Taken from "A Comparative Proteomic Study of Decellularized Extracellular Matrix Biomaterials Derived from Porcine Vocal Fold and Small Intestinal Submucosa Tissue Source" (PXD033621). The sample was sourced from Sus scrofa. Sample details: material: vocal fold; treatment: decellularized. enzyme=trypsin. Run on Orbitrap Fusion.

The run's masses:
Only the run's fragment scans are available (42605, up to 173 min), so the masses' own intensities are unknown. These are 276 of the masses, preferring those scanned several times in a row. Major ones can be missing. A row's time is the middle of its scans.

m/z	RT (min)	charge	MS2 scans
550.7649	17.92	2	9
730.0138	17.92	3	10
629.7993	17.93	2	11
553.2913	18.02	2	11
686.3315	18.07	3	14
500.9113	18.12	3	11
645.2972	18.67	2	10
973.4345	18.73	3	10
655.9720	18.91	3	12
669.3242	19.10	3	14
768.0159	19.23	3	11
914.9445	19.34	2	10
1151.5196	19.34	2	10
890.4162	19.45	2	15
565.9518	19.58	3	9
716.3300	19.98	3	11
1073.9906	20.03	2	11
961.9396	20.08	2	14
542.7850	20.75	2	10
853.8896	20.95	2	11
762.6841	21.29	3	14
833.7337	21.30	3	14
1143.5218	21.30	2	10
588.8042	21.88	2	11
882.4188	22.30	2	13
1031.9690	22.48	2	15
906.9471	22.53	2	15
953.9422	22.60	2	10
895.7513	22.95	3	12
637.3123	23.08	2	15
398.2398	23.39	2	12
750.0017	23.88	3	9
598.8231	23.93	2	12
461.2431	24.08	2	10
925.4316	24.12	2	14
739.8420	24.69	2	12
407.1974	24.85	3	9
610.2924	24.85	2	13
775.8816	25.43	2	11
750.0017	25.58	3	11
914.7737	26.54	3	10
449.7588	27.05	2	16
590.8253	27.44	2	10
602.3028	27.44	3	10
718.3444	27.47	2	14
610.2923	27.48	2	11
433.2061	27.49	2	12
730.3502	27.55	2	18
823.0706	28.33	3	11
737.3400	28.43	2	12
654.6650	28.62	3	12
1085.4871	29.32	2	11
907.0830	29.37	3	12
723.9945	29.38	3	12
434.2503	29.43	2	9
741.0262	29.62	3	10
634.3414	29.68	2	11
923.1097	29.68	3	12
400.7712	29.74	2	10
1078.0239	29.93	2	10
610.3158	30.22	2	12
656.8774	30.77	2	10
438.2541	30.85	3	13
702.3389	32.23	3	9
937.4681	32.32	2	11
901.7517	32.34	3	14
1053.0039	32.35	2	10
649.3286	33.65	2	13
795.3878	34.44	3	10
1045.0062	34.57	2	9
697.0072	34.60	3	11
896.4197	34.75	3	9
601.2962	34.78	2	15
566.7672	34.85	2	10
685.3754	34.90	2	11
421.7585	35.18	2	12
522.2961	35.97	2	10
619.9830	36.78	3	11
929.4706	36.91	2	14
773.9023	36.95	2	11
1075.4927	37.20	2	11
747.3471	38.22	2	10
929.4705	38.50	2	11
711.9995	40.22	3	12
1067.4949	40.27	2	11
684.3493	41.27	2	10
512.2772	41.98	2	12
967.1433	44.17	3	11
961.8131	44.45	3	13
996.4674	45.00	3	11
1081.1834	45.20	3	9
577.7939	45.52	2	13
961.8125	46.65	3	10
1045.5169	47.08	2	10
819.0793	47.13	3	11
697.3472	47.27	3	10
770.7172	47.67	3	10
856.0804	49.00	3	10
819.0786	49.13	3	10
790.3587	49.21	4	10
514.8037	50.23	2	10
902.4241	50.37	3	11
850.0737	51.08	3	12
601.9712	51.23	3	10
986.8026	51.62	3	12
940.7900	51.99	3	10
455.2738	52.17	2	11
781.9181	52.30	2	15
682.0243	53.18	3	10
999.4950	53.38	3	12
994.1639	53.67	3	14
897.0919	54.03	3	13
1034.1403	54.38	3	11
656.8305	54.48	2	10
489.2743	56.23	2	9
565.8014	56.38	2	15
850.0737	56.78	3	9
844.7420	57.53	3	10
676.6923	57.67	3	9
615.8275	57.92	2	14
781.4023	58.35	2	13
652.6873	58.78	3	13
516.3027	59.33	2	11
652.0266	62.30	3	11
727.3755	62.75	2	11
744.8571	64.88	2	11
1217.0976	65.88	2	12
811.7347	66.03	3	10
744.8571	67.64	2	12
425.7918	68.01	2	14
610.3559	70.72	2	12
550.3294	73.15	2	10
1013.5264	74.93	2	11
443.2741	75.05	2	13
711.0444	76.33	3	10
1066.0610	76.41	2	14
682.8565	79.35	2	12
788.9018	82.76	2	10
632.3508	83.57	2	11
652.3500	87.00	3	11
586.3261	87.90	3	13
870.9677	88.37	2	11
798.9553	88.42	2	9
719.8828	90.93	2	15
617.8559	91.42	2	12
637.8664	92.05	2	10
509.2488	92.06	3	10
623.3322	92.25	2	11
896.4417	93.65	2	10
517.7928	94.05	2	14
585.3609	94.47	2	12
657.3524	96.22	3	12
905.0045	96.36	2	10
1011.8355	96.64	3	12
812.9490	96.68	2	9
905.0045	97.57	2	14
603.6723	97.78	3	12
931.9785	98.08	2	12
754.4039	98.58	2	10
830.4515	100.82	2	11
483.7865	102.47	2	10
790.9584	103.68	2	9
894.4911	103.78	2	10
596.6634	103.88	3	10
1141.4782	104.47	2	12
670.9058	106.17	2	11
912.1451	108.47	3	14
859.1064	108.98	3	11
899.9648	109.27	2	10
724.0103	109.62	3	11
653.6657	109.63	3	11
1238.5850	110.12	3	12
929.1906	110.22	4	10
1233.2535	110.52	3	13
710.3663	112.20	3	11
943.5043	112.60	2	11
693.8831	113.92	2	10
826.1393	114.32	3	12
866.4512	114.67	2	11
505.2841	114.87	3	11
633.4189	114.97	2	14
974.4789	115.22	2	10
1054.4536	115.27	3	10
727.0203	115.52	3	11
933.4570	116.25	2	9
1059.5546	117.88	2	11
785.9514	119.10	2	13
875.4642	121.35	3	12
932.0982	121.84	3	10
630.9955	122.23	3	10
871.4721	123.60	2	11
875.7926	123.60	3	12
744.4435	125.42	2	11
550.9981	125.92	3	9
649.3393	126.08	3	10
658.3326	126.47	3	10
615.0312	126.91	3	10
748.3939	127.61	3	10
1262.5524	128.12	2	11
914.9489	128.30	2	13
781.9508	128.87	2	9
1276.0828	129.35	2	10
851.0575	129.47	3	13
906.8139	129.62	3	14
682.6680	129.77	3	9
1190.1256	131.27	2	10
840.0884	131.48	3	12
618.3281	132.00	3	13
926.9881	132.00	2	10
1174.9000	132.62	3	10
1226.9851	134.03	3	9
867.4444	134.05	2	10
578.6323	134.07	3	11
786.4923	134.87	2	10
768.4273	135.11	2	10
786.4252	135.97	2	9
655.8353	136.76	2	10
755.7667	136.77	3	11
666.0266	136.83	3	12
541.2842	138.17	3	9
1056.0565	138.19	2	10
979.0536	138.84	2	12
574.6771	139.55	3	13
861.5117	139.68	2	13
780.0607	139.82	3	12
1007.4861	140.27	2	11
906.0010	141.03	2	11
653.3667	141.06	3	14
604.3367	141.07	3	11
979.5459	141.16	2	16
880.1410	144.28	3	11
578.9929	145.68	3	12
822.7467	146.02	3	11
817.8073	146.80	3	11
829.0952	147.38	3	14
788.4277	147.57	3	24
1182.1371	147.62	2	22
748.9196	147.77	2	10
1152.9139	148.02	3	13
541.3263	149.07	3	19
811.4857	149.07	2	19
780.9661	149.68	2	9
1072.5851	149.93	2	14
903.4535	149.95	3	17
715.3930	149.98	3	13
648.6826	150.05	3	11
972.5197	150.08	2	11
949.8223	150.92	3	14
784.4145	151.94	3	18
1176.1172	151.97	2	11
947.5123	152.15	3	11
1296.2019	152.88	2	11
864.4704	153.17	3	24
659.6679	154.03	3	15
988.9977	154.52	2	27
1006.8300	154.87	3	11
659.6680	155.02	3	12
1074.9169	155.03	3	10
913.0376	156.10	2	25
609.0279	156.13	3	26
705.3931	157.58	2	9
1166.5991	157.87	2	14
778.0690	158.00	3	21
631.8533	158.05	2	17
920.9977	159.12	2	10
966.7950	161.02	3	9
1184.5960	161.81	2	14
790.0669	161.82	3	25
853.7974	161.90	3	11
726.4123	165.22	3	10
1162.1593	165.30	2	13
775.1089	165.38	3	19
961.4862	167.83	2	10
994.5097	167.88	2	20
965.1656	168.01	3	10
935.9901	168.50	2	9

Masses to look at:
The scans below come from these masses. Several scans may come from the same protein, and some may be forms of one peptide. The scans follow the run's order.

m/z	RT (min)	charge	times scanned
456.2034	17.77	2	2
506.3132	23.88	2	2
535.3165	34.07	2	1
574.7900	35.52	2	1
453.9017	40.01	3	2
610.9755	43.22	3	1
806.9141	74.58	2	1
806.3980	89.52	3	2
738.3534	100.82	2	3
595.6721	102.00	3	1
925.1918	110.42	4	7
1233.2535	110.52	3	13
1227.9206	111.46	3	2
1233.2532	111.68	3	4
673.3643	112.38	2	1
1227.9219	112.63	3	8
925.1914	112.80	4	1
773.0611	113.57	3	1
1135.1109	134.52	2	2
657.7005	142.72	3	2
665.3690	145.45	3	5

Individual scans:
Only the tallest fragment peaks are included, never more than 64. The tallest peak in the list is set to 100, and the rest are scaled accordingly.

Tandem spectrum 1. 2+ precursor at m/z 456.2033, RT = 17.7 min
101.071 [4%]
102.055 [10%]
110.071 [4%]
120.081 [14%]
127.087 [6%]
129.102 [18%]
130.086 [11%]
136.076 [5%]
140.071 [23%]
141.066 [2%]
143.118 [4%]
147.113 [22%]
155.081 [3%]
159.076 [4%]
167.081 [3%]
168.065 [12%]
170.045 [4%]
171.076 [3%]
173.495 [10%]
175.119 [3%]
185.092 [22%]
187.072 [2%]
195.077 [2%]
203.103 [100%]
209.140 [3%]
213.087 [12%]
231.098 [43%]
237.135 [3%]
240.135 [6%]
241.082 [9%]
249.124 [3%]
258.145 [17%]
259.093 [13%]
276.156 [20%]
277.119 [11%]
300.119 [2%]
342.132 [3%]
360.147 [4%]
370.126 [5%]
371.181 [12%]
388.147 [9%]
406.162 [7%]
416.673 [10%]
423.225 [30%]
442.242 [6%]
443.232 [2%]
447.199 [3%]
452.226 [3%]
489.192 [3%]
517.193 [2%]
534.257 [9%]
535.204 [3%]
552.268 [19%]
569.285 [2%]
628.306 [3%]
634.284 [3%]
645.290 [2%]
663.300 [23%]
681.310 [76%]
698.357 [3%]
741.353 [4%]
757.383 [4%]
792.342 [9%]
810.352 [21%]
Marked peaks: 203.103 -> a2, 681.310 -> y5, 231.098 -> b2, 423.225 -> y3, 663.300 -> y5-H2O, 147.113 -> y1, 810.352 -> y6, 276.156 -> y2, 552.268 -> y4, 129.102 -> y1-H2O, 258.145 -> y2-H2O, 120.081 -> immonium F, 259.093 -> EE internal, 213.087 -> b2-H2O, 130.086 -> y1-NH3, 277.119 -> EF internal, 102.055 -> immonium E, 534.257 -> y4-H2O, 792.342 -> y6-H2O, 241.082 -> EE-H2O internal, 406.162 -> EEF internal, 249.124 -> EF-CO internal, 342.132 -> b3-H2O, 447.199 -> parent-H2O++, 535.204 -> EEEF internal
Peptide call: TEEEFEK
Estimated probability: 99%
Protein: Protein disulfide-isomerase (grp-58, E1CAJ5)

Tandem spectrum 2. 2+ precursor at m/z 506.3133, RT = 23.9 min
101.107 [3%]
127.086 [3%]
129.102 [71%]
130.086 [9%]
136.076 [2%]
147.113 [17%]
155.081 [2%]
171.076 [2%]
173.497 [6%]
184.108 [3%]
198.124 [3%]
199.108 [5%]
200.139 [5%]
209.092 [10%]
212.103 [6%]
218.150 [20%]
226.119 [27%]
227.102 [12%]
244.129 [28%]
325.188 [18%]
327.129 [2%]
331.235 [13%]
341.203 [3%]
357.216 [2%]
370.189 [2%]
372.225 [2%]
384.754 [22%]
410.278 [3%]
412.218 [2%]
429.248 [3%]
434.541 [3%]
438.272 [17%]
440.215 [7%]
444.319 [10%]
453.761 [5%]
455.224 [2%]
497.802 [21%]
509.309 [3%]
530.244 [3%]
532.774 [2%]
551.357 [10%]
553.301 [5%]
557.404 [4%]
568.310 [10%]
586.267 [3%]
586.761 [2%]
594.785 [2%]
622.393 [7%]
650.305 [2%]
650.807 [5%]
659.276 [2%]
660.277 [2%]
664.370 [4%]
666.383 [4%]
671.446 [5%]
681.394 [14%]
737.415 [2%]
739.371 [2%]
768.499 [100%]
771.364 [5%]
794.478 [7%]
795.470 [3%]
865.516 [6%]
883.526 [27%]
Marked peaks: 768.499 -> y7, 129.102 -> y1-H2O, 244.129 -> b2, 226.119 -> b2-H2O, 883.526 -> y8, 384.754 -> y7++, 497.802 -> parent-NH3++, 218.150 -> y2, 325.188 -> PNI internal, 147.113 -> y1, 438.272 -> PNII internal, 681.394 -> b6, 331.235 -> y3, 227.102 -> b2-NH3, 551.357 -> PNIII internal, 568.310 -> b5, 444.319 -> y4, 130.086 -> y1-NH3, 440.215 -> DPNI internal, 794.478 -> b7, 622.393 -> PNIIIA internal, 212.103 -> PN internal, 865.516 -> b8, 200.139 -> y2-H2O, 671.446 -> y6, 664.370 -> b6-NH3, 557.404 -> y5, 101.107 -> a1, 184.108 -> PN-CO internal, 341.203 -> b6++, 327.129 -> DPN internal, 455.224 -> b4
Peptide call: KDPNIIIAK
Estimated probability: 99%
Protein: Protein disulfide-isomerase (grp-58, E1CAJ5)

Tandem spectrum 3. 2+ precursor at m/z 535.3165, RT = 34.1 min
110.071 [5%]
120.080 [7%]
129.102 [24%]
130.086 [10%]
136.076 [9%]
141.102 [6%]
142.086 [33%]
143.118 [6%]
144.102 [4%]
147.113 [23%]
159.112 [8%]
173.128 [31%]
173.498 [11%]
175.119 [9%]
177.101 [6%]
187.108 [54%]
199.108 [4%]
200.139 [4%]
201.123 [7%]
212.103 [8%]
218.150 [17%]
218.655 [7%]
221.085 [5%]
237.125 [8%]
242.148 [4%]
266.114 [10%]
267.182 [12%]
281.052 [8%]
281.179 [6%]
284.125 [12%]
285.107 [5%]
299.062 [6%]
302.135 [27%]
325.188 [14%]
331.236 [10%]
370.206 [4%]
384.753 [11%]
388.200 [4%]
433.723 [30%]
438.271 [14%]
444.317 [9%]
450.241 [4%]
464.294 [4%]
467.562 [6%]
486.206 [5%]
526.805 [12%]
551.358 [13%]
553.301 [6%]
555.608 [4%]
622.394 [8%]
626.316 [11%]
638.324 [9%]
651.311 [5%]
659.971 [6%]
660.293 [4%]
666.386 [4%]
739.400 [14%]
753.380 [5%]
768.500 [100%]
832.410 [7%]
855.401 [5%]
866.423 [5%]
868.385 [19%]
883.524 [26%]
Compared with scan 2, this peptide measures about 58.01 Da heavier. Recurring here: scan 2's y1, y2, y3, y4, y7, y7++ and y8. Shifted by that mass, divided by the ion's charge: that scan's b2 to 302.135, b5 to 626.316, b6 to 739.400, b6++ to 370.206.
Marked peaks: 768.500 -> y7, 302.135 -> b2, 883.524 -> y8, 129.102 -> y1-H2O, 147.113 -> y1, 218.150 -> y2, 438.271 -> PNII internal, 739.400 -> b6, 325.188 -> PNI internal, 551.358 -> PNIII internal, 526.805 -> parent-NH3++, 284.125 -> b2-H2O, 384.753 -> y7++, 626.316 -> b5, 331.236 -> y3, 130.086 -> y1-NH3, 444.317 -> y4, 622.394 -> PNIIIA internal, 159.112 -> a1, 201.123 -> y2-NH3, 285.107 -> b2-NH3, 370.206 -> b6++, 200.139 -> y2-H2O
Peptide call: K(cm)DPNIIIAK
Estimated probability: 75%
Could also be: none of these, probability 25%
Protein: Protein disulfide-isomerase (grp-58, E1CAJ5), if the peptide is right

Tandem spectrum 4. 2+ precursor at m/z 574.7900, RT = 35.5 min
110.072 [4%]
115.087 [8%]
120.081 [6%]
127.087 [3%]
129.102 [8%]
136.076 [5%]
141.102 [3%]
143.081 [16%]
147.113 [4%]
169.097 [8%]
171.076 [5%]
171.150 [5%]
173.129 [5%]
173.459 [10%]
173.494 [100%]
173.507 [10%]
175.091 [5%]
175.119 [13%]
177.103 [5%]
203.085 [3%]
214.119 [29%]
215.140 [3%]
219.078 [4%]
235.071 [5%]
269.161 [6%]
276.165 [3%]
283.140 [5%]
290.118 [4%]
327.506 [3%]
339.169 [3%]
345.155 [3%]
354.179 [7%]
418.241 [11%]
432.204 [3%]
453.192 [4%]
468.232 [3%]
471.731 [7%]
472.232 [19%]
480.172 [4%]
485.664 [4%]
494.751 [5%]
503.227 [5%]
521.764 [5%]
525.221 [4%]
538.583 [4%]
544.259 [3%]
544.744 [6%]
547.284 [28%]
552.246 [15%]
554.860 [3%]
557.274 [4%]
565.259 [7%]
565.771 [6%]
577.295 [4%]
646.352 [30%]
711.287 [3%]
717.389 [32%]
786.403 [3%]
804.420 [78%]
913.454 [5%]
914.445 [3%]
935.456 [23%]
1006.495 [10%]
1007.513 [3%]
Marked peaks: 804.420 -> y8, 717.389 -> y7, 646.352 -> y6, 214.119 -> b3, 547.284 -> y5, 935.456 -> y9, 143.081 -> b2, 175.119 -> y1, 418.241 -> y4, 1006.495 -> y10, 115.087 -> a2, 175.091 -> AM-CO internal, 503.227 -> b6, 494.751 -> y10-H2O++, 219.078 -> MS internal, 290.118 -> AMS internal, 468.232 -> y9++, 345.155 -> b4, 203.085 -> AM internal, 786.403 -> y8-H2O, 276.165 -> y2
Peptide call: AAAMSAVEAATR
Estimated probability: 99%
Protein: Pyrroline-5-carboxylate reductase (PYCR3, A0A8D0PAM0)

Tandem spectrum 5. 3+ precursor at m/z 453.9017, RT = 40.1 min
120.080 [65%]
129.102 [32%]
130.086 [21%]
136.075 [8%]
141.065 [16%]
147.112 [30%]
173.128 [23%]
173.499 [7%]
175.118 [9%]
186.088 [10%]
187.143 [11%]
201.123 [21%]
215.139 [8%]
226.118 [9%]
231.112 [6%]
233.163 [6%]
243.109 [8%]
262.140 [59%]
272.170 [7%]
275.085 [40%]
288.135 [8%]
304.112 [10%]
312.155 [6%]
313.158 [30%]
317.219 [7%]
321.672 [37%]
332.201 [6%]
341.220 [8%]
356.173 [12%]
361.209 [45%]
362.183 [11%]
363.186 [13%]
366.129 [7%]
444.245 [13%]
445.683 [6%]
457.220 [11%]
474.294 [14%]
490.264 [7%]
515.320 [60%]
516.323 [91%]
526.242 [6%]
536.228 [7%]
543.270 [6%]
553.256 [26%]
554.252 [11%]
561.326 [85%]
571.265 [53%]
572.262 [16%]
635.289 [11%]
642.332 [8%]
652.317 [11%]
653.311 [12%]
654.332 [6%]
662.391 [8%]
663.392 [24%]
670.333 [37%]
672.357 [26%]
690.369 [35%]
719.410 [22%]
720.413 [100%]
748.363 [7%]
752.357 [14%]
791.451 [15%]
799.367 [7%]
Marked peaks: 561.326 -> y5, 120.080 -> immonium F, 262.140 -> y2, 571.265 -> b5, 361.209 -> y3, 670.333 -> b6, 690.369 -> y6, 129.102 -> y1-H2O, 147.112 -> y1, 672.357 -> y6-H2O, 553.256 -> b5-H2O, 173.128 -> SL-CO internal, 130.086 -> y1-NH3, 201.123 -> SL internal, 474.294 -> y4, 653.311 -> b6-NH3, 356.173 -> b3, 652.317 -> b6-H2O, 457.220 -> b4, 543.270 -> a5
Peptide call: FAHTNVESLVDK
Estimated probability: 99%
Protein: Protein disulfide-isomerase (grp-58, E1CAJ5)
Further peaks fit a co-eluting peptide: GGAGFPTGLK [z=2] - 186.088 -> b3, 243.109 -> b4, 317.219 -> y3, 515.320 -> y5, 662.391 -> y6, 719.410 -> y7

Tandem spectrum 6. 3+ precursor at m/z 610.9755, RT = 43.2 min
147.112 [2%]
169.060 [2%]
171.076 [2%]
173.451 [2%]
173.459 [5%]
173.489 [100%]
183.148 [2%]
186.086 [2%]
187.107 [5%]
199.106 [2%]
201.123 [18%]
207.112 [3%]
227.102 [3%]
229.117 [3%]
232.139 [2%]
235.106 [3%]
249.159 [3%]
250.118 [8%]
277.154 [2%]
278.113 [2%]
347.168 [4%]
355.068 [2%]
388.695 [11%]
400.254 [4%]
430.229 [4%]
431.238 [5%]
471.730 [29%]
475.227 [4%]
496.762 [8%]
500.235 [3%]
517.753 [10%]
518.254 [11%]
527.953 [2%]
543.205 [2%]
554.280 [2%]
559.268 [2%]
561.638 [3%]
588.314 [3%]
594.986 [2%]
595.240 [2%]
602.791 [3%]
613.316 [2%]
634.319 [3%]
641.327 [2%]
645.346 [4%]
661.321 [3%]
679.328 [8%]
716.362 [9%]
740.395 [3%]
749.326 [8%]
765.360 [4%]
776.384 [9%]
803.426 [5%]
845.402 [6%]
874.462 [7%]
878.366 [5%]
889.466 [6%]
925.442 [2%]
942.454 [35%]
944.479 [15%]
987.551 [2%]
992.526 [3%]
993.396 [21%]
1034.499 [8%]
Marked peaks: 942.454 -> y9, 471.730 -> y9++, 388.695 -> b6++, 716.362 -> y7, 776.384 -> b6, 679.328 -> b5, 889.466 -> b7, 845.402 -> y8, 400.254 -> y4, 500.235 -> K(cm)SEP internal, 661.321 -> b5-H2O, 249.159 -> a2, 641.327 -> y12++, 147.112 -> y1, 543.205 -> PESND internal, 277.154 -> b2
Peptide call: YLK(cm)SEPIPESNDGPVK
Estimated probability: 70%
Could also be: none of these, probability 30%
Protein: Protein disulfide-isomerase (grp-58, E1CAJ5), if the peptide is right

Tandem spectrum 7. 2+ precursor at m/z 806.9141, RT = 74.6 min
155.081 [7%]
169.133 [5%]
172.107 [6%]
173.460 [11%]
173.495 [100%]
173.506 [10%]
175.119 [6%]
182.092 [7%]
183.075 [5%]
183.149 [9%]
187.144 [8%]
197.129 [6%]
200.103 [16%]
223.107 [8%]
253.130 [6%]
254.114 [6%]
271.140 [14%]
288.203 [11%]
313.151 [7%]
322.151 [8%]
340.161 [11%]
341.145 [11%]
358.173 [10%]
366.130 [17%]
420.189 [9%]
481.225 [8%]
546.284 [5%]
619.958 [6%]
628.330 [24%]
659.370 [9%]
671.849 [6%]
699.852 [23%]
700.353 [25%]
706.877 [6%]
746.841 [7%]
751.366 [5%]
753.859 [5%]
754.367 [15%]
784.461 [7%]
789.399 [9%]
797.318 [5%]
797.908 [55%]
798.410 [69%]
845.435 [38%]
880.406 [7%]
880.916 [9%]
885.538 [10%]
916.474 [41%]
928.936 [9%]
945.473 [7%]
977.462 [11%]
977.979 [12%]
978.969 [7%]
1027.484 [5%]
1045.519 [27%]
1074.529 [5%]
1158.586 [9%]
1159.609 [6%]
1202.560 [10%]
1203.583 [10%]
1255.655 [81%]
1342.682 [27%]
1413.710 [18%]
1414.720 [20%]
Marked peaks: 1255.655 -> y11, 798.410 -> parent-H2O++ 13C, 797.908 -> parent-H2O++, 916.474 -> y8, 845.435 -> y7, 1045.519 -> y9, 1342.682 -> y12, 628.330 -> y11++, 1414.720 -> y13 13C, 1413.710 -> y13, 200.103 -> b2, 271.140 -> b3, 340.161 -> b4-H2O, 341.145 -> b4-NH3, 288.203 -> y2, 358.173 -> b4, 659.370 -> y5, 182.092 -> b2-H2O, 254.114 -> b3-NH3, 175.119 -> y1, 253.130 -> b3-H2O, 172.107 -> a2, 671.849 -> y12++, 546.284 -> y4, 183.075 -> b2-NH3, 751.366 -> b8-NH3
Peptide call: QAASPLEAGELEELR
Estimated probability: 99%
Protein: Nuclear mitotic apparatus protein 1 N-terminal hook domain-containing protein (A0A8D1FLA6)

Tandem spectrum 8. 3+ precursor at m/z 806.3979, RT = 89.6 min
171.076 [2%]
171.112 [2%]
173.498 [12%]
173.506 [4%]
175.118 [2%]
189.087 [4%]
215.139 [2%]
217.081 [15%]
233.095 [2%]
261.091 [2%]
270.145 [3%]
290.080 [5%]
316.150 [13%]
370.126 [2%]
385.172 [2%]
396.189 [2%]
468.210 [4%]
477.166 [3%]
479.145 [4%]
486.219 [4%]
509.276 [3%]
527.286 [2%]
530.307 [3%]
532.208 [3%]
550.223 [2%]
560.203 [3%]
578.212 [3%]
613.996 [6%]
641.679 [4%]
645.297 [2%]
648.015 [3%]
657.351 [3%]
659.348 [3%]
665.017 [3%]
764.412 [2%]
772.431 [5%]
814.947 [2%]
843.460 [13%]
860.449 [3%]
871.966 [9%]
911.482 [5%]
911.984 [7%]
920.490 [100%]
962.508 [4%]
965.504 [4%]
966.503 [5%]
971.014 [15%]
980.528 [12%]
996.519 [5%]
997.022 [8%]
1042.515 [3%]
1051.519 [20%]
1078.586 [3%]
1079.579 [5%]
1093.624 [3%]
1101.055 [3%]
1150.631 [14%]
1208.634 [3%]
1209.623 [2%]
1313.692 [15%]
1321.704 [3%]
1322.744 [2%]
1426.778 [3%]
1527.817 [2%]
Marked peaks: 920.490 -> y18++, 1051.519 -> y20++, 217.081 -> b2, 1313.692 -> y12, 971.014 -> y19++, 1150.631 -> y11, 316.150 -> b3, 843.460 -> y8, 980.528 -> y9, 871.966 -> y17++, 911.984 -> y18-NH3++, 911.482 -> y18-H2O++, 772.431 -> y7, 962.508 -> y9-H2O, 189.087 -> a2, 659.348 -> y6, 477.166 -> b4, 1101.055 -> y21++, 657.351 -> y12++, 560.203 -> b5-H2O, 578.212 -> b5, 530.307 -> y5, 1426.778 -> y13, 1093.624 -> y10, 1042.515 -> y20-H2O++, 764.412 -> y14++, 814.947 -> y15++, 527.286 -> PGGTTI internal, 261.091 -> VC(cm) internal, 175.118 -> y1, 171.112 -> GL internal, 233.095 -> VC(cm)-CO internal, 215.139 -> TI internal, 1527.817 -> y14
Peptide call: TDVC(cm)TPGGTTIYGLHALEQGGLR
Estimated probability: 99%
Protein: Pyrroline-5-carboxylate reductase (PYCR3, A0A8D0PAM0)

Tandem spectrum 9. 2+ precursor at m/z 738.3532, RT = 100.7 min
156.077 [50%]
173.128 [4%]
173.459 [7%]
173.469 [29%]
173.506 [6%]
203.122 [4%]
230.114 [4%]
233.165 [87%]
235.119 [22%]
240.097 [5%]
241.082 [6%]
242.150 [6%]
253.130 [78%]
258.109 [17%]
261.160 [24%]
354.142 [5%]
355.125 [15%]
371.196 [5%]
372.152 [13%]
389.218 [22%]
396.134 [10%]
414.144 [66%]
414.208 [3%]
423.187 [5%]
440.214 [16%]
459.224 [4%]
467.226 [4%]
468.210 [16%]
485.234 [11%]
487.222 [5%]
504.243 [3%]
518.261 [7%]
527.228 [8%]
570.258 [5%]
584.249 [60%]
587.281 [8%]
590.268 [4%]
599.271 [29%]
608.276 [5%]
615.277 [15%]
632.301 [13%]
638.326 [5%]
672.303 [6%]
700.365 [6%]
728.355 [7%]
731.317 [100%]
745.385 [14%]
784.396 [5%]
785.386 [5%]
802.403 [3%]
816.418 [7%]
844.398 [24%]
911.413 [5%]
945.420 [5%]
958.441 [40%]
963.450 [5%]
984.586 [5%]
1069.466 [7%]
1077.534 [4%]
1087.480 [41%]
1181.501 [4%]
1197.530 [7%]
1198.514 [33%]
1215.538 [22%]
Marked peaks: 731.317 -> y6, 233.165 -> a2, 253.130 -> y2, 414.144 -> y3, 584.249 -> y5, 156.077 -> y1, 1087.480 -> y9, 958.441 -> y8, 1198.514 -> y10-NH3, 599.271 -> y10-H2O++, 261.160 -> b2, 844.398 -> y7, 235.119 -> y2-H2O, 389.218 -> b3, 1215.538 -> y10, 258.109 -> QE internal, 615.277 -> b5-NH3, 745.385 -> b6, 372.152 -> QEN internal, 632.301 -> b5, 485.234 -> IQEN internal, 396.134 -> y3-H2O, 527.228 -> y4, 1197.530 -> y10-H2O, 728.355 -> b6-NH3, 1069.466 -> y9-H2O, 518.261 -> b4, 242.150 -> IQ internal, 354.142 -> QEN-H2O internal, 608.276 -> y10++, 240.097 -> QE-H2O internal, 230.114 -> QE-CO internal, 504.243 -> ENIF internal
Peptide call: FIQENIFGIC(cm)PH
Estimated probability: 99%
Protein: Protein disulfide-isomerase (grp-58, E1CAJ5)

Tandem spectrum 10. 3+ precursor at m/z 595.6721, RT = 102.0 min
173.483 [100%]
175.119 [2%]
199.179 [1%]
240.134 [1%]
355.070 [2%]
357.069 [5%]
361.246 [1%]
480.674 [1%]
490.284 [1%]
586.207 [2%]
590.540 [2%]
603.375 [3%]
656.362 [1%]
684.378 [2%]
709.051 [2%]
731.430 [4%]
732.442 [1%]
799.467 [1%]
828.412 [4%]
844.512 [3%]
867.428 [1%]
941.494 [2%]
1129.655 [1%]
Marked peaks: 731.430 -> y6, 828.412 -> b8, 844.512 -> y7, 603.375 -> y5, 941.494 -> b9, 656.362 -> b6, 361.246 -> y3, 490.284 -> y4, 240.134 -> b2-H2O, 1129.655 -> y10
Peptide call: EKGEVLGDILQLETLK
Estimated probability: 90%
Protein: Nuclear mitotic apparatus protein 1 N-terminal hook domain-containing protein (A0A8D1FLA6)

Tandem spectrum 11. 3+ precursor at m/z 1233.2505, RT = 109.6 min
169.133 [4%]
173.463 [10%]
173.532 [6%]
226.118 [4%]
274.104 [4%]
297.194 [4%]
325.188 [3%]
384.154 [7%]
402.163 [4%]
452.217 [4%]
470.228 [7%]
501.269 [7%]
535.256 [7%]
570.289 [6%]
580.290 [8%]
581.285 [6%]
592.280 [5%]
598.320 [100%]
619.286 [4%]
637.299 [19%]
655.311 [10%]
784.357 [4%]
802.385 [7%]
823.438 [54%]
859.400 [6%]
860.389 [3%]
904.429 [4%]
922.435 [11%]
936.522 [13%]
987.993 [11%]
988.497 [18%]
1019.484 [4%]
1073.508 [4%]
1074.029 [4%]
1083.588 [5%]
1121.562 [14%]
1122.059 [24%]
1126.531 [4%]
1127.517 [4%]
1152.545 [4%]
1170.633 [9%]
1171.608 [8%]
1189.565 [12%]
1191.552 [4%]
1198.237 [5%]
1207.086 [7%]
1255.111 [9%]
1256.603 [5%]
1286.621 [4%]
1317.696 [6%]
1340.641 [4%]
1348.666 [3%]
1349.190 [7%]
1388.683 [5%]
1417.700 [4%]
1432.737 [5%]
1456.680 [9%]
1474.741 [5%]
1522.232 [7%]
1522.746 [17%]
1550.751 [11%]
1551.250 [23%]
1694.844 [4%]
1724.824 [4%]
Marked peaks: 598.320 -> y5, 823.438 -> y7, 1122.059 -> y21++ 13C, 1551.250 -> y31++ 13C, 637.299 -> b8-H2O, 988.497 -> y18++ 13C, 1522.746 -> y30++ 13C, 1121.562 -> y21++, 936.522 -> y8, 1189.565 -> b14, 987.993 -> y18++, 922.435 -> b11, 1550.751 -> y31++, 655.311 -> b8, 1456.680 -> b17, 1255.111 -> y24++, 1170.633 -> y10, 535.256 -> PP(ox)GPP(ox)G internal, 1522.232 -> y30++, 384.154 -> b5-H2O, 501.269 -> y4, 581.285 -> y5-NH3, 1317.696 -> y11, 1432.737 -> y12, 1083.588 -> y9, 1388.683 -> y27++, 452.217 -> PPQE internal, 904.429 -> b11-H2O, 274.104 -> b3, 402.163 -> b5, 1019.484 -> b12, 1286.621 -> b15, 325.188 -> AGPV internal
Peptide call: TGDAGPVGPP(ox)GPP(ox)GPP(ox)GP(ox)PGPPSGGFDFSFLPQPPQEK
Estimated probability: 20%
Could also be: TGDAGPVGP(ox)PGPP(ox)GPP(ox)GPP(ox)GPPSGGFDFSFLPQPPQEK, probability 20%; none of these, probability 60%
Too few site-determining ions to place the modification firmly.
Protein: Collagen type I alpha 1 chain (COL1A1, A0A8D1NJM6), if the peptide is right

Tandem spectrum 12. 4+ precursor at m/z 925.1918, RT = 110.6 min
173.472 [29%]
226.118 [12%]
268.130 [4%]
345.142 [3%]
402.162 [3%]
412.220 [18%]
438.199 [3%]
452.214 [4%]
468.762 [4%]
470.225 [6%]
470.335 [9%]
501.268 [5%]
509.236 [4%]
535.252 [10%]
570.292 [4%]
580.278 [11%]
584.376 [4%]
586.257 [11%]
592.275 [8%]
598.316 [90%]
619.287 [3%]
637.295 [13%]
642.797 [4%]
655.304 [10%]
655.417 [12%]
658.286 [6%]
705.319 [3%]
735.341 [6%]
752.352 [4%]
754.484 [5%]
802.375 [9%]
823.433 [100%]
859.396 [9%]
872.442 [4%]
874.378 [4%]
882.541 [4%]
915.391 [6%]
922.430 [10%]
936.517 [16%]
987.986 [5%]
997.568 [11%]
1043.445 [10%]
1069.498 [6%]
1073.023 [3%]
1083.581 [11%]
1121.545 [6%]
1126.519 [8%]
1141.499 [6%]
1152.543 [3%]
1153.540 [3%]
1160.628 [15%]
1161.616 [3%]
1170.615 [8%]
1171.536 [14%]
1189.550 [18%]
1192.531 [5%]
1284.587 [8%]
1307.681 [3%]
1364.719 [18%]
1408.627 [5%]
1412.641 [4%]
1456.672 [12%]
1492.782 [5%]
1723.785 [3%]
Marked peaks: 823.433 -> y7, 598.316 -> y5, 412.220 -> y7++, 1189.550 -> b14, 936.517 -> y8, 1171.536 -> b14-H2O, 637.295 -> b8-H2O, 226.118 -> PQ internal, 1456.672 -> b17, 1083.581 -> y9, 580.278 -> b7-H2O, 655.304 -> b8, 922.430 -> b11, 535.252 -> PP(ox)GPP(ox)G internal, 1170.615 -> y10, 1121.545 -> y21++, 987.986 -> y18++, 501.268 -> y4, 268.130 -> GPP(ox) internal, 452.214 -> PPQE internal, 509.236 -> P(ox)GPPSG internal, 468.762 -> y8++, 752.352 -> b9, 438.199 -> P(ox)GPP(ox)G internal, 1723.785 -> b20, 345.142 -> b4, 402.162 -> b5, 1073.023 -> y20++
Peptide call: TGDAGPVGPP(ox)GPP(ox)GPP(ox)GPP(ox)GPPSGGFDFSFLPQPPQEK
Estimated probability: 30%
Could also be: none of these, probability 70%
Protein: Collagen type I alpha 1 chain (COL1A1, A0A8D1NJM6), if the peptide is right

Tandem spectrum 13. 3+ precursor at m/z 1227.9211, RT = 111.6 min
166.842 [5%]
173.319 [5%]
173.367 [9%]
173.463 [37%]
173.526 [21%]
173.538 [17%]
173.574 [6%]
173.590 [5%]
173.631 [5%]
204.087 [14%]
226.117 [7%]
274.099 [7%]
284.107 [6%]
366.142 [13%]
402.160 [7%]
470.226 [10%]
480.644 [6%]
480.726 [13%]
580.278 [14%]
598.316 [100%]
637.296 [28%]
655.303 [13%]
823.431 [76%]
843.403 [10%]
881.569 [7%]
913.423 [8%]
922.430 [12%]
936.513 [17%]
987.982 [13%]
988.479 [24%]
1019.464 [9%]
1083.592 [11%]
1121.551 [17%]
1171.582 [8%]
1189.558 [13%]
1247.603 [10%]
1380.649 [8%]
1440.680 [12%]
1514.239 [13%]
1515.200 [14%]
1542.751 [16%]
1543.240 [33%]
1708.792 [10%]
Marked peaks: 598.316 -> y5, 823.431 -> y7, 1543.240 -> y31++ 13C, 637.296 -> b8-H2O, 988.479 -> y18++ 13C, 1121.551 -> y21++, 936.513 -> y8, 1542.751 -> y31++, 580.278 -> b7-H2O, 1514.239 -> y30++, 655.303 -> b8, 987.982 -> y18++, 1189.558 -> b14, 1440.680 -> b17, 922.430 -> b11, 1083.592 -> y9, 1019.464 -> b12, 1380.649 -> y27++, 226.117 -> PQ internal, 274.099 -> b3, 402.160 -> b5
Peptide call: TGDAGPVGPP(ox)GPP(ox)GPPGP(ox)PGPPSGGFDFSFLPQPPQEK
Estimated probability: 20%
Could also be: TGDAGPVGP(ox)PGPP(ox)GPPGPP(ox)GPPSGGFDFSFLPQPPQEK, probability 20%; none of these, probability 60%
Too few site-determining ions to place the modification firmly.
Protein: Collagen type I alpha 1 chain (COL1A1, A0A8D1NJM6), if the peptide is right

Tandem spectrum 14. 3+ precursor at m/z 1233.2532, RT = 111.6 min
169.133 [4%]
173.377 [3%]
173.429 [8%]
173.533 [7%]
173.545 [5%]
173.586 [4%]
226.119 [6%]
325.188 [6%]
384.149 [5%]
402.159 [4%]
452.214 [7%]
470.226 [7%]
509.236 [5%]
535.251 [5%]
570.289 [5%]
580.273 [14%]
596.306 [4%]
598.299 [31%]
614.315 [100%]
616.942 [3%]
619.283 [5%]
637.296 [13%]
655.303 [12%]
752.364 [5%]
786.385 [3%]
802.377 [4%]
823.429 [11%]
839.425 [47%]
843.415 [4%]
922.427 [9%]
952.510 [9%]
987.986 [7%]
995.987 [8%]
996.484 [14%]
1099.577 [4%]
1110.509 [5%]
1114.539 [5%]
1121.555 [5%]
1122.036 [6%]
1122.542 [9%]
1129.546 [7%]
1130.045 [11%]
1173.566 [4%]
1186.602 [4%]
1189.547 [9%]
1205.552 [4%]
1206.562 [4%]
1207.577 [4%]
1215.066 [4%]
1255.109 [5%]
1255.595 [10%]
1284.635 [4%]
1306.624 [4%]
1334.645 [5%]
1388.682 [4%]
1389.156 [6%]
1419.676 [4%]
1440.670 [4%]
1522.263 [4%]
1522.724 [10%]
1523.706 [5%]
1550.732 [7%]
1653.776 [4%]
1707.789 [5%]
Marked peaks: 614.315 -> y5, 839.425 -> y7, 580.273 -> b7-H2O, 996.484 -> y18++ 13C, 637.296 -> b8-H2O, 655.303 -> b8, 1130.045 -> y21++ 13C, 952.510 -> y8, 922.427 -> b11, 1189.547 -> b14, 995.987 -> y18++, 1550.732 -> y31++, 1129.546 -> y21++, 226.119 -> PQ internal, 325.188 -> AGPV internal, 535.251 -> PP(ox)GPP(ox)G internal, 1707.789 -> b20, 384.149 -> b5-H2O, 1255.109 -> y24++, 752.364 -> b9, 1186.602 -> y10, 1440.670 -> b17, 1206.562 -> y23++, 402.159 -> b5, 1099.577 -> y9, 1388.682 -> y27++, 596.306 -> y5-H2O
Peptide call: TGDAGPVGPP(ox)GPP(ox)GPPGP(ox)PGPPSGGFDFSFLPQPP(ox)QEK
Estimated probability: 15%
Could also be: TGDAGPVGPP(ox)GP(ox)PGPPGPP(ox)GPPSGGFDFSFLPQPP(ox)QEK, probability 15%; none of these, probability 70%
Too few site-determining ions to place the modification firmly.
Protein: Collagen type I alpha 1 chain (COL1A1, A0A8D1NJM6), if the peptide is right

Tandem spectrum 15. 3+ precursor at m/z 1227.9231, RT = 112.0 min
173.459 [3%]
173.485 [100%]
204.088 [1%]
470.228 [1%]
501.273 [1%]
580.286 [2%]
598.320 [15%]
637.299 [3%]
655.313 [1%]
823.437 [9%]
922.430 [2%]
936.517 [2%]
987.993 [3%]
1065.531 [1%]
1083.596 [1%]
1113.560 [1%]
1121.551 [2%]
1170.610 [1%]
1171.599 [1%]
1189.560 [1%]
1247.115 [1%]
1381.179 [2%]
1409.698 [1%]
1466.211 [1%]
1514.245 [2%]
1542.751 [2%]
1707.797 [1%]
Marked peaks: 598.320 -> y5, 823.437 -> y7, 987.993 -> y18++, 637.299 -> b8-H2O, 580.286 -> b7-H2O, 1121.551 -> y21++, 922.430 -> b11, 936.517 -> y8, 1542.751 -> y31++, 1514.245 -> y30++, 655.313 -> b8, 1247.115 -> y24++, 1083.596 -> y9, 1189.560 -> b14, 1170.610 -> y10, 1707.797 -> b20, 501.273 -> y4
Peptide call: TGDAGPVGPP(ox)GPP(ox)GPPGPP(ox)GPPSGGFDFSFLPQPPQEK
Estimated probability: 35%
Could also be: none of these, probability 65%
Protein: Collagen type I alpha 1 chain (COL1A1, A0A8D1NJM6), if the peptide is right

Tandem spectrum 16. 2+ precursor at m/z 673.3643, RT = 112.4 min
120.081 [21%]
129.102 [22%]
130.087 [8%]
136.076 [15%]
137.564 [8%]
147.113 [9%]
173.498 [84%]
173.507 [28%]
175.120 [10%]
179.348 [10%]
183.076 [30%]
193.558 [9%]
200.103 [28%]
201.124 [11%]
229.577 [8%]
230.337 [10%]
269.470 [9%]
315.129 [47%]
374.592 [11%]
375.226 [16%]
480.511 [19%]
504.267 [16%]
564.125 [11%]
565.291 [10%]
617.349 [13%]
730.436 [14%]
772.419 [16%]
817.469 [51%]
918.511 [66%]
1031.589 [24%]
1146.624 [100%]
Marked peaks: 1146.624 -> y10, 918.511 -> y8, 817.469 -> y7, 315.129 -> b3, 183.076 -> b2-NH3, 200.103 -> b2, 1031.589 -> y9, 129.102 -> y1-H2O, 504.267 -> y4, 375.226 -> y3, 730.436 -> y6, 617.349 -> y5, 201.124 -> SL internal, 147.113 -> y1, 130.087 -> y1-NH3
Peptide call: AQDLTSLLEDLK
Estimated probability: 99%
Protein: Nesprin-2 (SYNE2, A0A8D1RU35)

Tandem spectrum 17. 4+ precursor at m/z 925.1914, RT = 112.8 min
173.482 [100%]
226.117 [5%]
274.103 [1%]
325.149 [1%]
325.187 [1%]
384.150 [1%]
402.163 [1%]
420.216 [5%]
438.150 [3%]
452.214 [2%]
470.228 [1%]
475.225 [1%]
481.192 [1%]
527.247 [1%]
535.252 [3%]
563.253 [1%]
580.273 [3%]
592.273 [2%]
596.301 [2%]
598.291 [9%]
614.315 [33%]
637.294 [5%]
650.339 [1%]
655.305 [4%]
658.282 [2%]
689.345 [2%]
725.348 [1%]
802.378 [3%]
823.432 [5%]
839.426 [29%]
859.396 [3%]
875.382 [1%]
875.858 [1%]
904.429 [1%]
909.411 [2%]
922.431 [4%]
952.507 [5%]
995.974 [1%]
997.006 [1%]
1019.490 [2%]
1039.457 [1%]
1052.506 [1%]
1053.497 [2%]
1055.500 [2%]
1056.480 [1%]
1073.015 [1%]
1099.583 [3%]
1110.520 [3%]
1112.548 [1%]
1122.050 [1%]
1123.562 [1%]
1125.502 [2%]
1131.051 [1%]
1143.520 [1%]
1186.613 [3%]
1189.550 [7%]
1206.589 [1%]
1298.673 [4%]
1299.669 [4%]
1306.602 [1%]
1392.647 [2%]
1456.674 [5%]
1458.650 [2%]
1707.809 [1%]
Marked peaks: 614.315 -> y5, 839.426 -> y7, 598.291 -> b7, 1189.550 -> b14, 952.507 -> y8, 420.216 -> y7++, 1456.674 -> b17, 637.294 -> b8-H2O, 226.117 -> PQ internal, 922.431 -> b11, 655.305 -> b8, 580.273 -> b7-H2O, 1186.613 -> y10, 535.252 -> PP(ox)GPP(ox)G internal, 1099.583 -> y9, 596.301 -> y5-H2O, 1019.490 -> b12, 904.429 -> b11-H2O, 402.163 -> b5, 1707.809 -> b20, 1206.589 -> y23++, 725.348 -> y6-NH3, 384.150 -> b5-H2O, 325.149 -> GPP(ox)G internal, 325.187 -> AGPV internal, 1112.548 -> y21-H2O++, 1073.015 -> y20++, 995.974 -> y18++, 274.103 -> b3
Peptide call: TGDAGPVGPP(ox)GPP(ox)GPP(ox)GPPGPPSGGFDFSFLPQPP(ox)QEK
Estimated probability: 20%
Could also be: TGDAGPVGPP(ox)GPP(ox)GPP(ox)GPPGPPSGGFDFSFLPQP(ox)PQEK, probability 20%; none of these, probability 60%
Too few site-determining ions to place the modification firmly.
Protein: Collagen type I alpha 1 chain (COL1A1, A0A8D1NJM6), if the peptide is right

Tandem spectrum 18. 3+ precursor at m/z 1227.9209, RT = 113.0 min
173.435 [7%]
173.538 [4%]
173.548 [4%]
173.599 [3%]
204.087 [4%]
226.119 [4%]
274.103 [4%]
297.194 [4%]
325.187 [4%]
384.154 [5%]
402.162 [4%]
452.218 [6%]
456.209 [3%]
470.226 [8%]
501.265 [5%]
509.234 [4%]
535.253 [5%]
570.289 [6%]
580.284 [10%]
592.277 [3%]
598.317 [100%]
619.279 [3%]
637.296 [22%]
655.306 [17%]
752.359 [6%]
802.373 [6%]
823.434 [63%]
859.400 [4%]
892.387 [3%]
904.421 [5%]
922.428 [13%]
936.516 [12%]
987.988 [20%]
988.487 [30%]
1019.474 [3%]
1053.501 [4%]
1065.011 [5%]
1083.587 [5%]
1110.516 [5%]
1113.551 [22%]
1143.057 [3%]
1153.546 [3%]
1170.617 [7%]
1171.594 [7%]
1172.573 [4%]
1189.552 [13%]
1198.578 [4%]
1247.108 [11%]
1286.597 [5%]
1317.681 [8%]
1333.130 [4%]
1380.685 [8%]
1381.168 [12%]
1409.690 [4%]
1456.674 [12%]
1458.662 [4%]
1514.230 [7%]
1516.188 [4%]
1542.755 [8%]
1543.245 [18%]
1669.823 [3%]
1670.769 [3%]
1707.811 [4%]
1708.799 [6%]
Marked peaks: 598.317 -> y5, 823.434 -> y7, 988.487 -> y18++ 13C, 1113.551 -> y21++, 637.296 -> b8-H2O, 987.988 -> y18++, 1543.245 -> y31++ 13C, 655.306 -> b8, 922.428 -> b11, 1189.552 -> b14, 1456.674 -> b17, 936.516 -> y8, 1247.108 -> y24++, 1380.685 -> y27++, 1317.681 -> y11, 1542.755 -> y31++, 1514.230 -> y30++, 1170.617 -> y10, 452.218 -> PPQE internal, 752.359 -> b9, 501.265 -> y4, 1083.587 -> y9, 535.253 -> PP(ox)GPP(ox)G internal, 904.421 -> b11-H2O, 1286.597 -> b15, 384.154 -> b5-H2O, 1065.011 -> y20++, 226.119 -> PQ internal, 1198.578 -> y23++, 402.162 -> b5, 274.103 -> b3, 1707.811 -> b20, 325.187 -> AGPV internal, 1019.474 -> b12
Peptide call: TGDAGPVGPP(ox)GPP(ox)GPP(ox)GPPGPPSGGFDFSFLPQPPQEK
Estimated probability: 70%
Could also be: none of these, probability 30%
Protein: Collagen type I alpha 1 chain (COL1A1, A0A8D1NJM6), if the peptide is right

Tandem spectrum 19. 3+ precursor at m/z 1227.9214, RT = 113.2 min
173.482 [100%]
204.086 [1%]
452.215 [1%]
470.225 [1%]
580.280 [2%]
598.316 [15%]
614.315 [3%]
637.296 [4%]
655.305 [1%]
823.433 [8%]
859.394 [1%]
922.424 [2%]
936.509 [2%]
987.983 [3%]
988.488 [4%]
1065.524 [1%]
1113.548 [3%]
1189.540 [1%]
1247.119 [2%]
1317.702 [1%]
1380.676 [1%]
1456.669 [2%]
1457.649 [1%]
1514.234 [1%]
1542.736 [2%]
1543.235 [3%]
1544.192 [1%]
Marked peaks: 598.316 -> y5, 823.433 -> y7, 988.488 -> y18++ 13C, 637.296 -> b8-H2O, 1113.548 -> y21++, 1543.235 -> y31++ 13C, 987.983 -> y18++, 936.509 -> y8, 580.280 -> b7-H2O, 1247.119 -> y24++, 922.424 -> b11, 1456.669 -> b17, 1542.736 -> y31++, 1189.540 -> b14, 655.305 -> b8, 1514.234 -> y30++, 452.215 -> PPQE internal, 1380.676 -> y27++, 1317.702 -> y11
Peptide call: TGDAGPVGPP(ox)GP(ox)PGPP(ox)GPPGPPSGGFDFSFLPQPPQEK
Estimated probability: 20%
Could also be: TGDAGPVGP(ox)PGPP(ox)GPP(ox)GPPGPPSGGFDFSFLPQPPQEK, probability 20%; none of these, probability 60%
Too few site-determining ions to place the modification firmly.
Protein: Collagen type I alpha 1 chain (COL1A1, A0A8D1NJM6), if the peptide is right

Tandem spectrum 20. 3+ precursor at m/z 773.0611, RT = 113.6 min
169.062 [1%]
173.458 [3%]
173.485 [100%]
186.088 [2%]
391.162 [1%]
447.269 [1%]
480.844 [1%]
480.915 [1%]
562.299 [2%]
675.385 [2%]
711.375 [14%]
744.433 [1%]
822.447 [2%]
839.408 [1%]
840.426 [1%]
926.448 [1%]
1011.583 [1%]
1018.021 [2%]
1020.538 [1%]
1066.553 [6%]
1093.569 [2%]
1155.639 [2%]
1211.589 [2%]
Marked peaks: 711.375 -> y20+++, 1066.553 -> y20++, 562.299 -> y5, 186.088 -> b2, 822.447 -> y7, 675.385 -> y6, 1093.569 -> y10, 1018.021 -> y19++, 169.062 -> b2-NH3, 447.269 -> y4
Peptide call: GQPPLESSLDSLGDVFLDSGRK
Estimated probability: 90%
Protein: Nuclear mitotic apparatus protein 1 N-terminal hook domain-containing protein (A0A8D1FLA6)

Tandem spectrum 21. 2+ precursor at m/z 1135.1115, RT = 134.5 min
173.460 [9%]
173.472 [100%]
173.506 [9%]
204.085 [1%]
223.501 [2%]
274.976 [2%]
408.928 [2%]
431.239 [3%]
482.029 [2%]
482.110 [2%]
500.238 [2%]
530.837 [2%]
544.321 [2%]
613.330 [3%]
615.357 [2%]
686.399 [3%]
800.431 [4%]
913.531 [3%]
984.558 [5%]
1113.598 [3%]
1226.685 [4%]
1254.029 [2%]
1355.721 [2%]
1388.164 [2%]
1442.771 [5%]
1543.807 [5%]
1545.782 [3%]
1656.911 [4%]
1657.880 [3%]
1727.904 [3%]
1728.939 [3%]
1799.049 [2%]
Marked peaks: 1442.771 -> y13, 1543.807 -> y14, 984.558 -> y9, 800.431 -> y7, 1226.685 -> y11, 1656.911 -> y15, 1113.598 -> y10, 1727.904 -> y16, 613.330 -> b7, 431.239 -> y3, 686.399 -> y6, 913.531 -> y8, 544.321 -> y4, 1355.721 -> y12, 615.357 -> y5
Peptide call: LSAQAAALTSELEALNAALQQR
Estimated probability: 99%
Protein: Nuclear mitotic apparatus protein 1 N-terminal hook domain-containing protein (A0A8D1FLA6)

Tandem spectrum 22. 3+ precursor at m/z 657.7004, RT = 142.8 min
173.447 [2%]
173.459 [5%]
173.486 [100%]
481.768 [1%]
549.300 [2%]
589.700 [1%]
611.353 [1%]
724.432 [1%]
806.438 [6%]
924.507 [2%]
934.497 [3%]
Marked peaks: 806.438 -> y8, 934.497 -> y9, 549.300 -> y5, 724.432 -> b7, 611.353 -> b6
Peptide call: QQLAGLIAELQGSLSSLSR
Estimated probability: 90%
Protein: Nuclear mitotic apparatus protein 1 N-terminal hook domain-containing protein (A0A8D1FLA6)

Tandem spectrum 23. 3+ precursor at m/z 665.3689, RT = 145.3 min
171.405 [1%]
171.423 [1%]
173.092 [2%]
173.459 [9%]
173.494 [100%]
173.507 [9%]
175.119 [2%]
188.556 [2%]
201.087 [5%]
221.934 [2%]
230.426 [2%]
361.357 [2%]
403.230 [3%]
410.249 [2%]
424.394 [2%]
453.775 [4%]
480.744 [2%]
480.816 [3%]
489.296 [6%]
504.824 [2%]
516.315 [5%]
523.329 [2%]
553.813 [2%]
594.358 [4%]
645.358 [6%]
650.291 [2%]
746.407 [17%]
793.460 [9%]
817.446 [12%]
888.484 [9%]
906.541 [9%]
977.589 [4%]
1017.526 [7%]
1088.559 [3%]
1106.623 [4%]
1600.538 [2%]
Marked peaks: 746.407 -> y6, 817.446 -> y7, 906.541 -> b11, 793.460 -> b10, 888.484 -> y8, 1017.526 -> y9, 645.358 -> y5, 516.315 -> y4, 594.358 -> b7, 1106.623 -> b13, 977.589 -> b12, 403.230 -> y3, 1088.559 -> y10, 523.329 -> b6, 175.119 -> y1
Peptide call: APGALLAAAGLAEAATEIVER
Estimated probability: 99%
Protein: Vacuolar protein sorting-associated protein 51 homolog (VPS51, A0A8D1MFL5)

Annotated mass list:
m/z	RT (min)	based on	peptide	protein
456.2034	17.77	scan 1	TEEEFEK	grp-58
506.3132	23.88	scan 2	KDPNIIIAK	grp-58
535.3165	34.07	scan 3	K(cm)DPNIIIAK (uncertain)	grp-58, if the peptide is right
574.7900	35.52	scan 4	AAAMSAVEAATR	PYCR3
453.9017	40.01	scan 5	FAHTNVESLVDK	grp-58
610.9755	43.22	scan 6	YLK(cm)SEPIPESNDGPVK (uncertain)	grp-58, if the peptide is right
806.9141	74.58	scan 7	QAASPLEAGELEELR	Nuclear mitotic apparatus protein 1 N-terminal hook domain-containing protein (A0A8D1FLA6)
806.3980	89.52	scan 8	TDVC(cm)TPGGTTIYGLHALEQGGLR	PYCR3
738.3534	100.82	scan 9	FIQENIFGIC(cm)PH	grp-58
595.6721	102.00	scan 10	EKGEVLGDILQLETLK	Nuclear mitotic apparatus protein 1 N-terminal hook domain-containing protein (A0A8D1FLA6)
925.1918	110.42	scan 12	TGDAGPVGPP(ox)GPP(ox)GPP(ox)GPP(ox)GPPSGGFDFSFLPQPPQEK (only a guess)	COL1A1, if the peptide is right
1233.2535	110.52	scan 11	TGDAGPVGPP(ox)GPP(ox)GPP(ox)GP(ox)PGPPSGGFDFSFLPQPPQEK (only a guess)	COL1A1, if the peptide is right
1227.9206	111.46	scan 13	TGDAGPVGPP(ox)GPP(ox)GPPGP(ox)PGPPSGGFDFSFLPQPPQEK (only a guess)	COL1A1, if the peptide is right
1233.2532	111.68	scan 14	TGDAGPVGPP(ox)GPP(ox)GPPGP(ox)PGPPSGGFDFSFLPQPP(ox)QEK (only a guess)	COL1A1, if the peptide is right
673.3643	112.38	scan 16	AQDLTSLLEDLK	SYNE2
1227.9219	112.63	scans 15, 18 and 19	TGDAGPVGPP(ox)GPP(ox)GPP(ox)GPPGPPSGGFDFSFLPQPPQEK (uncertain)	COL1A1, if the peptide is right
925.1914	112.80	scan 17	TGDAGPVGPP(ox)GPP(ox)GPP(ox)GPPGPPSGGFDFSFLPQPP(ox)QEK (only a guess)	COL1A1, if the peptide is right
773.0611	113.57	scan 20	GQPPLESSLDSLGDVFLDSGRK	Nuclear mitotic apparatus protein 1 N-terminal hook domain-containing protein (A0A8D1FLA6)
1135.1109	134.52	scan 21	LSAQAAALTSELEALNAALQQR	Nuclear mitotic apparatus protein 1 N-terminal hook domain-containing protein (A0A8D1FLA6)
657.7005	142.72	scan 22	QQLAGLIAELQGSLSSLSR	Nuclear mitotic apparatus protein 1 N-terminal hook domain-containing protein (A0A8D1FLA6)
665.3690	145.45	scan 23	APGALLAAAGLAEAATEIVER	VPS51

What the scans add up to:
- Scans 1, 2, 5 and 9: 4 peptides of Protein disulfide-isomerase (grp-58, E1CAJ5). These scans cover residues 141-147, 184-195, 235-246 and 425-433 of its 505 residues. Scans 3 and 6 may belong here too.
- Scans 4 and 8: 2 peptides of Pyrroline-5-carboxylate reductase (PYCR3, A0A8D0PAM0). These scans cover residues 238-272 of its 279 residues.
- Scans 7, 10, 20, 21 and 22: 5 peptides of Nuclear mitotic apparatus protein 1 N-terminal hook domain-containing protein (A0A8D1FLA6). These scans cover residues 267-281, 403-418, 461-479, 495-516 and 1816-1837 of its 2159 residues.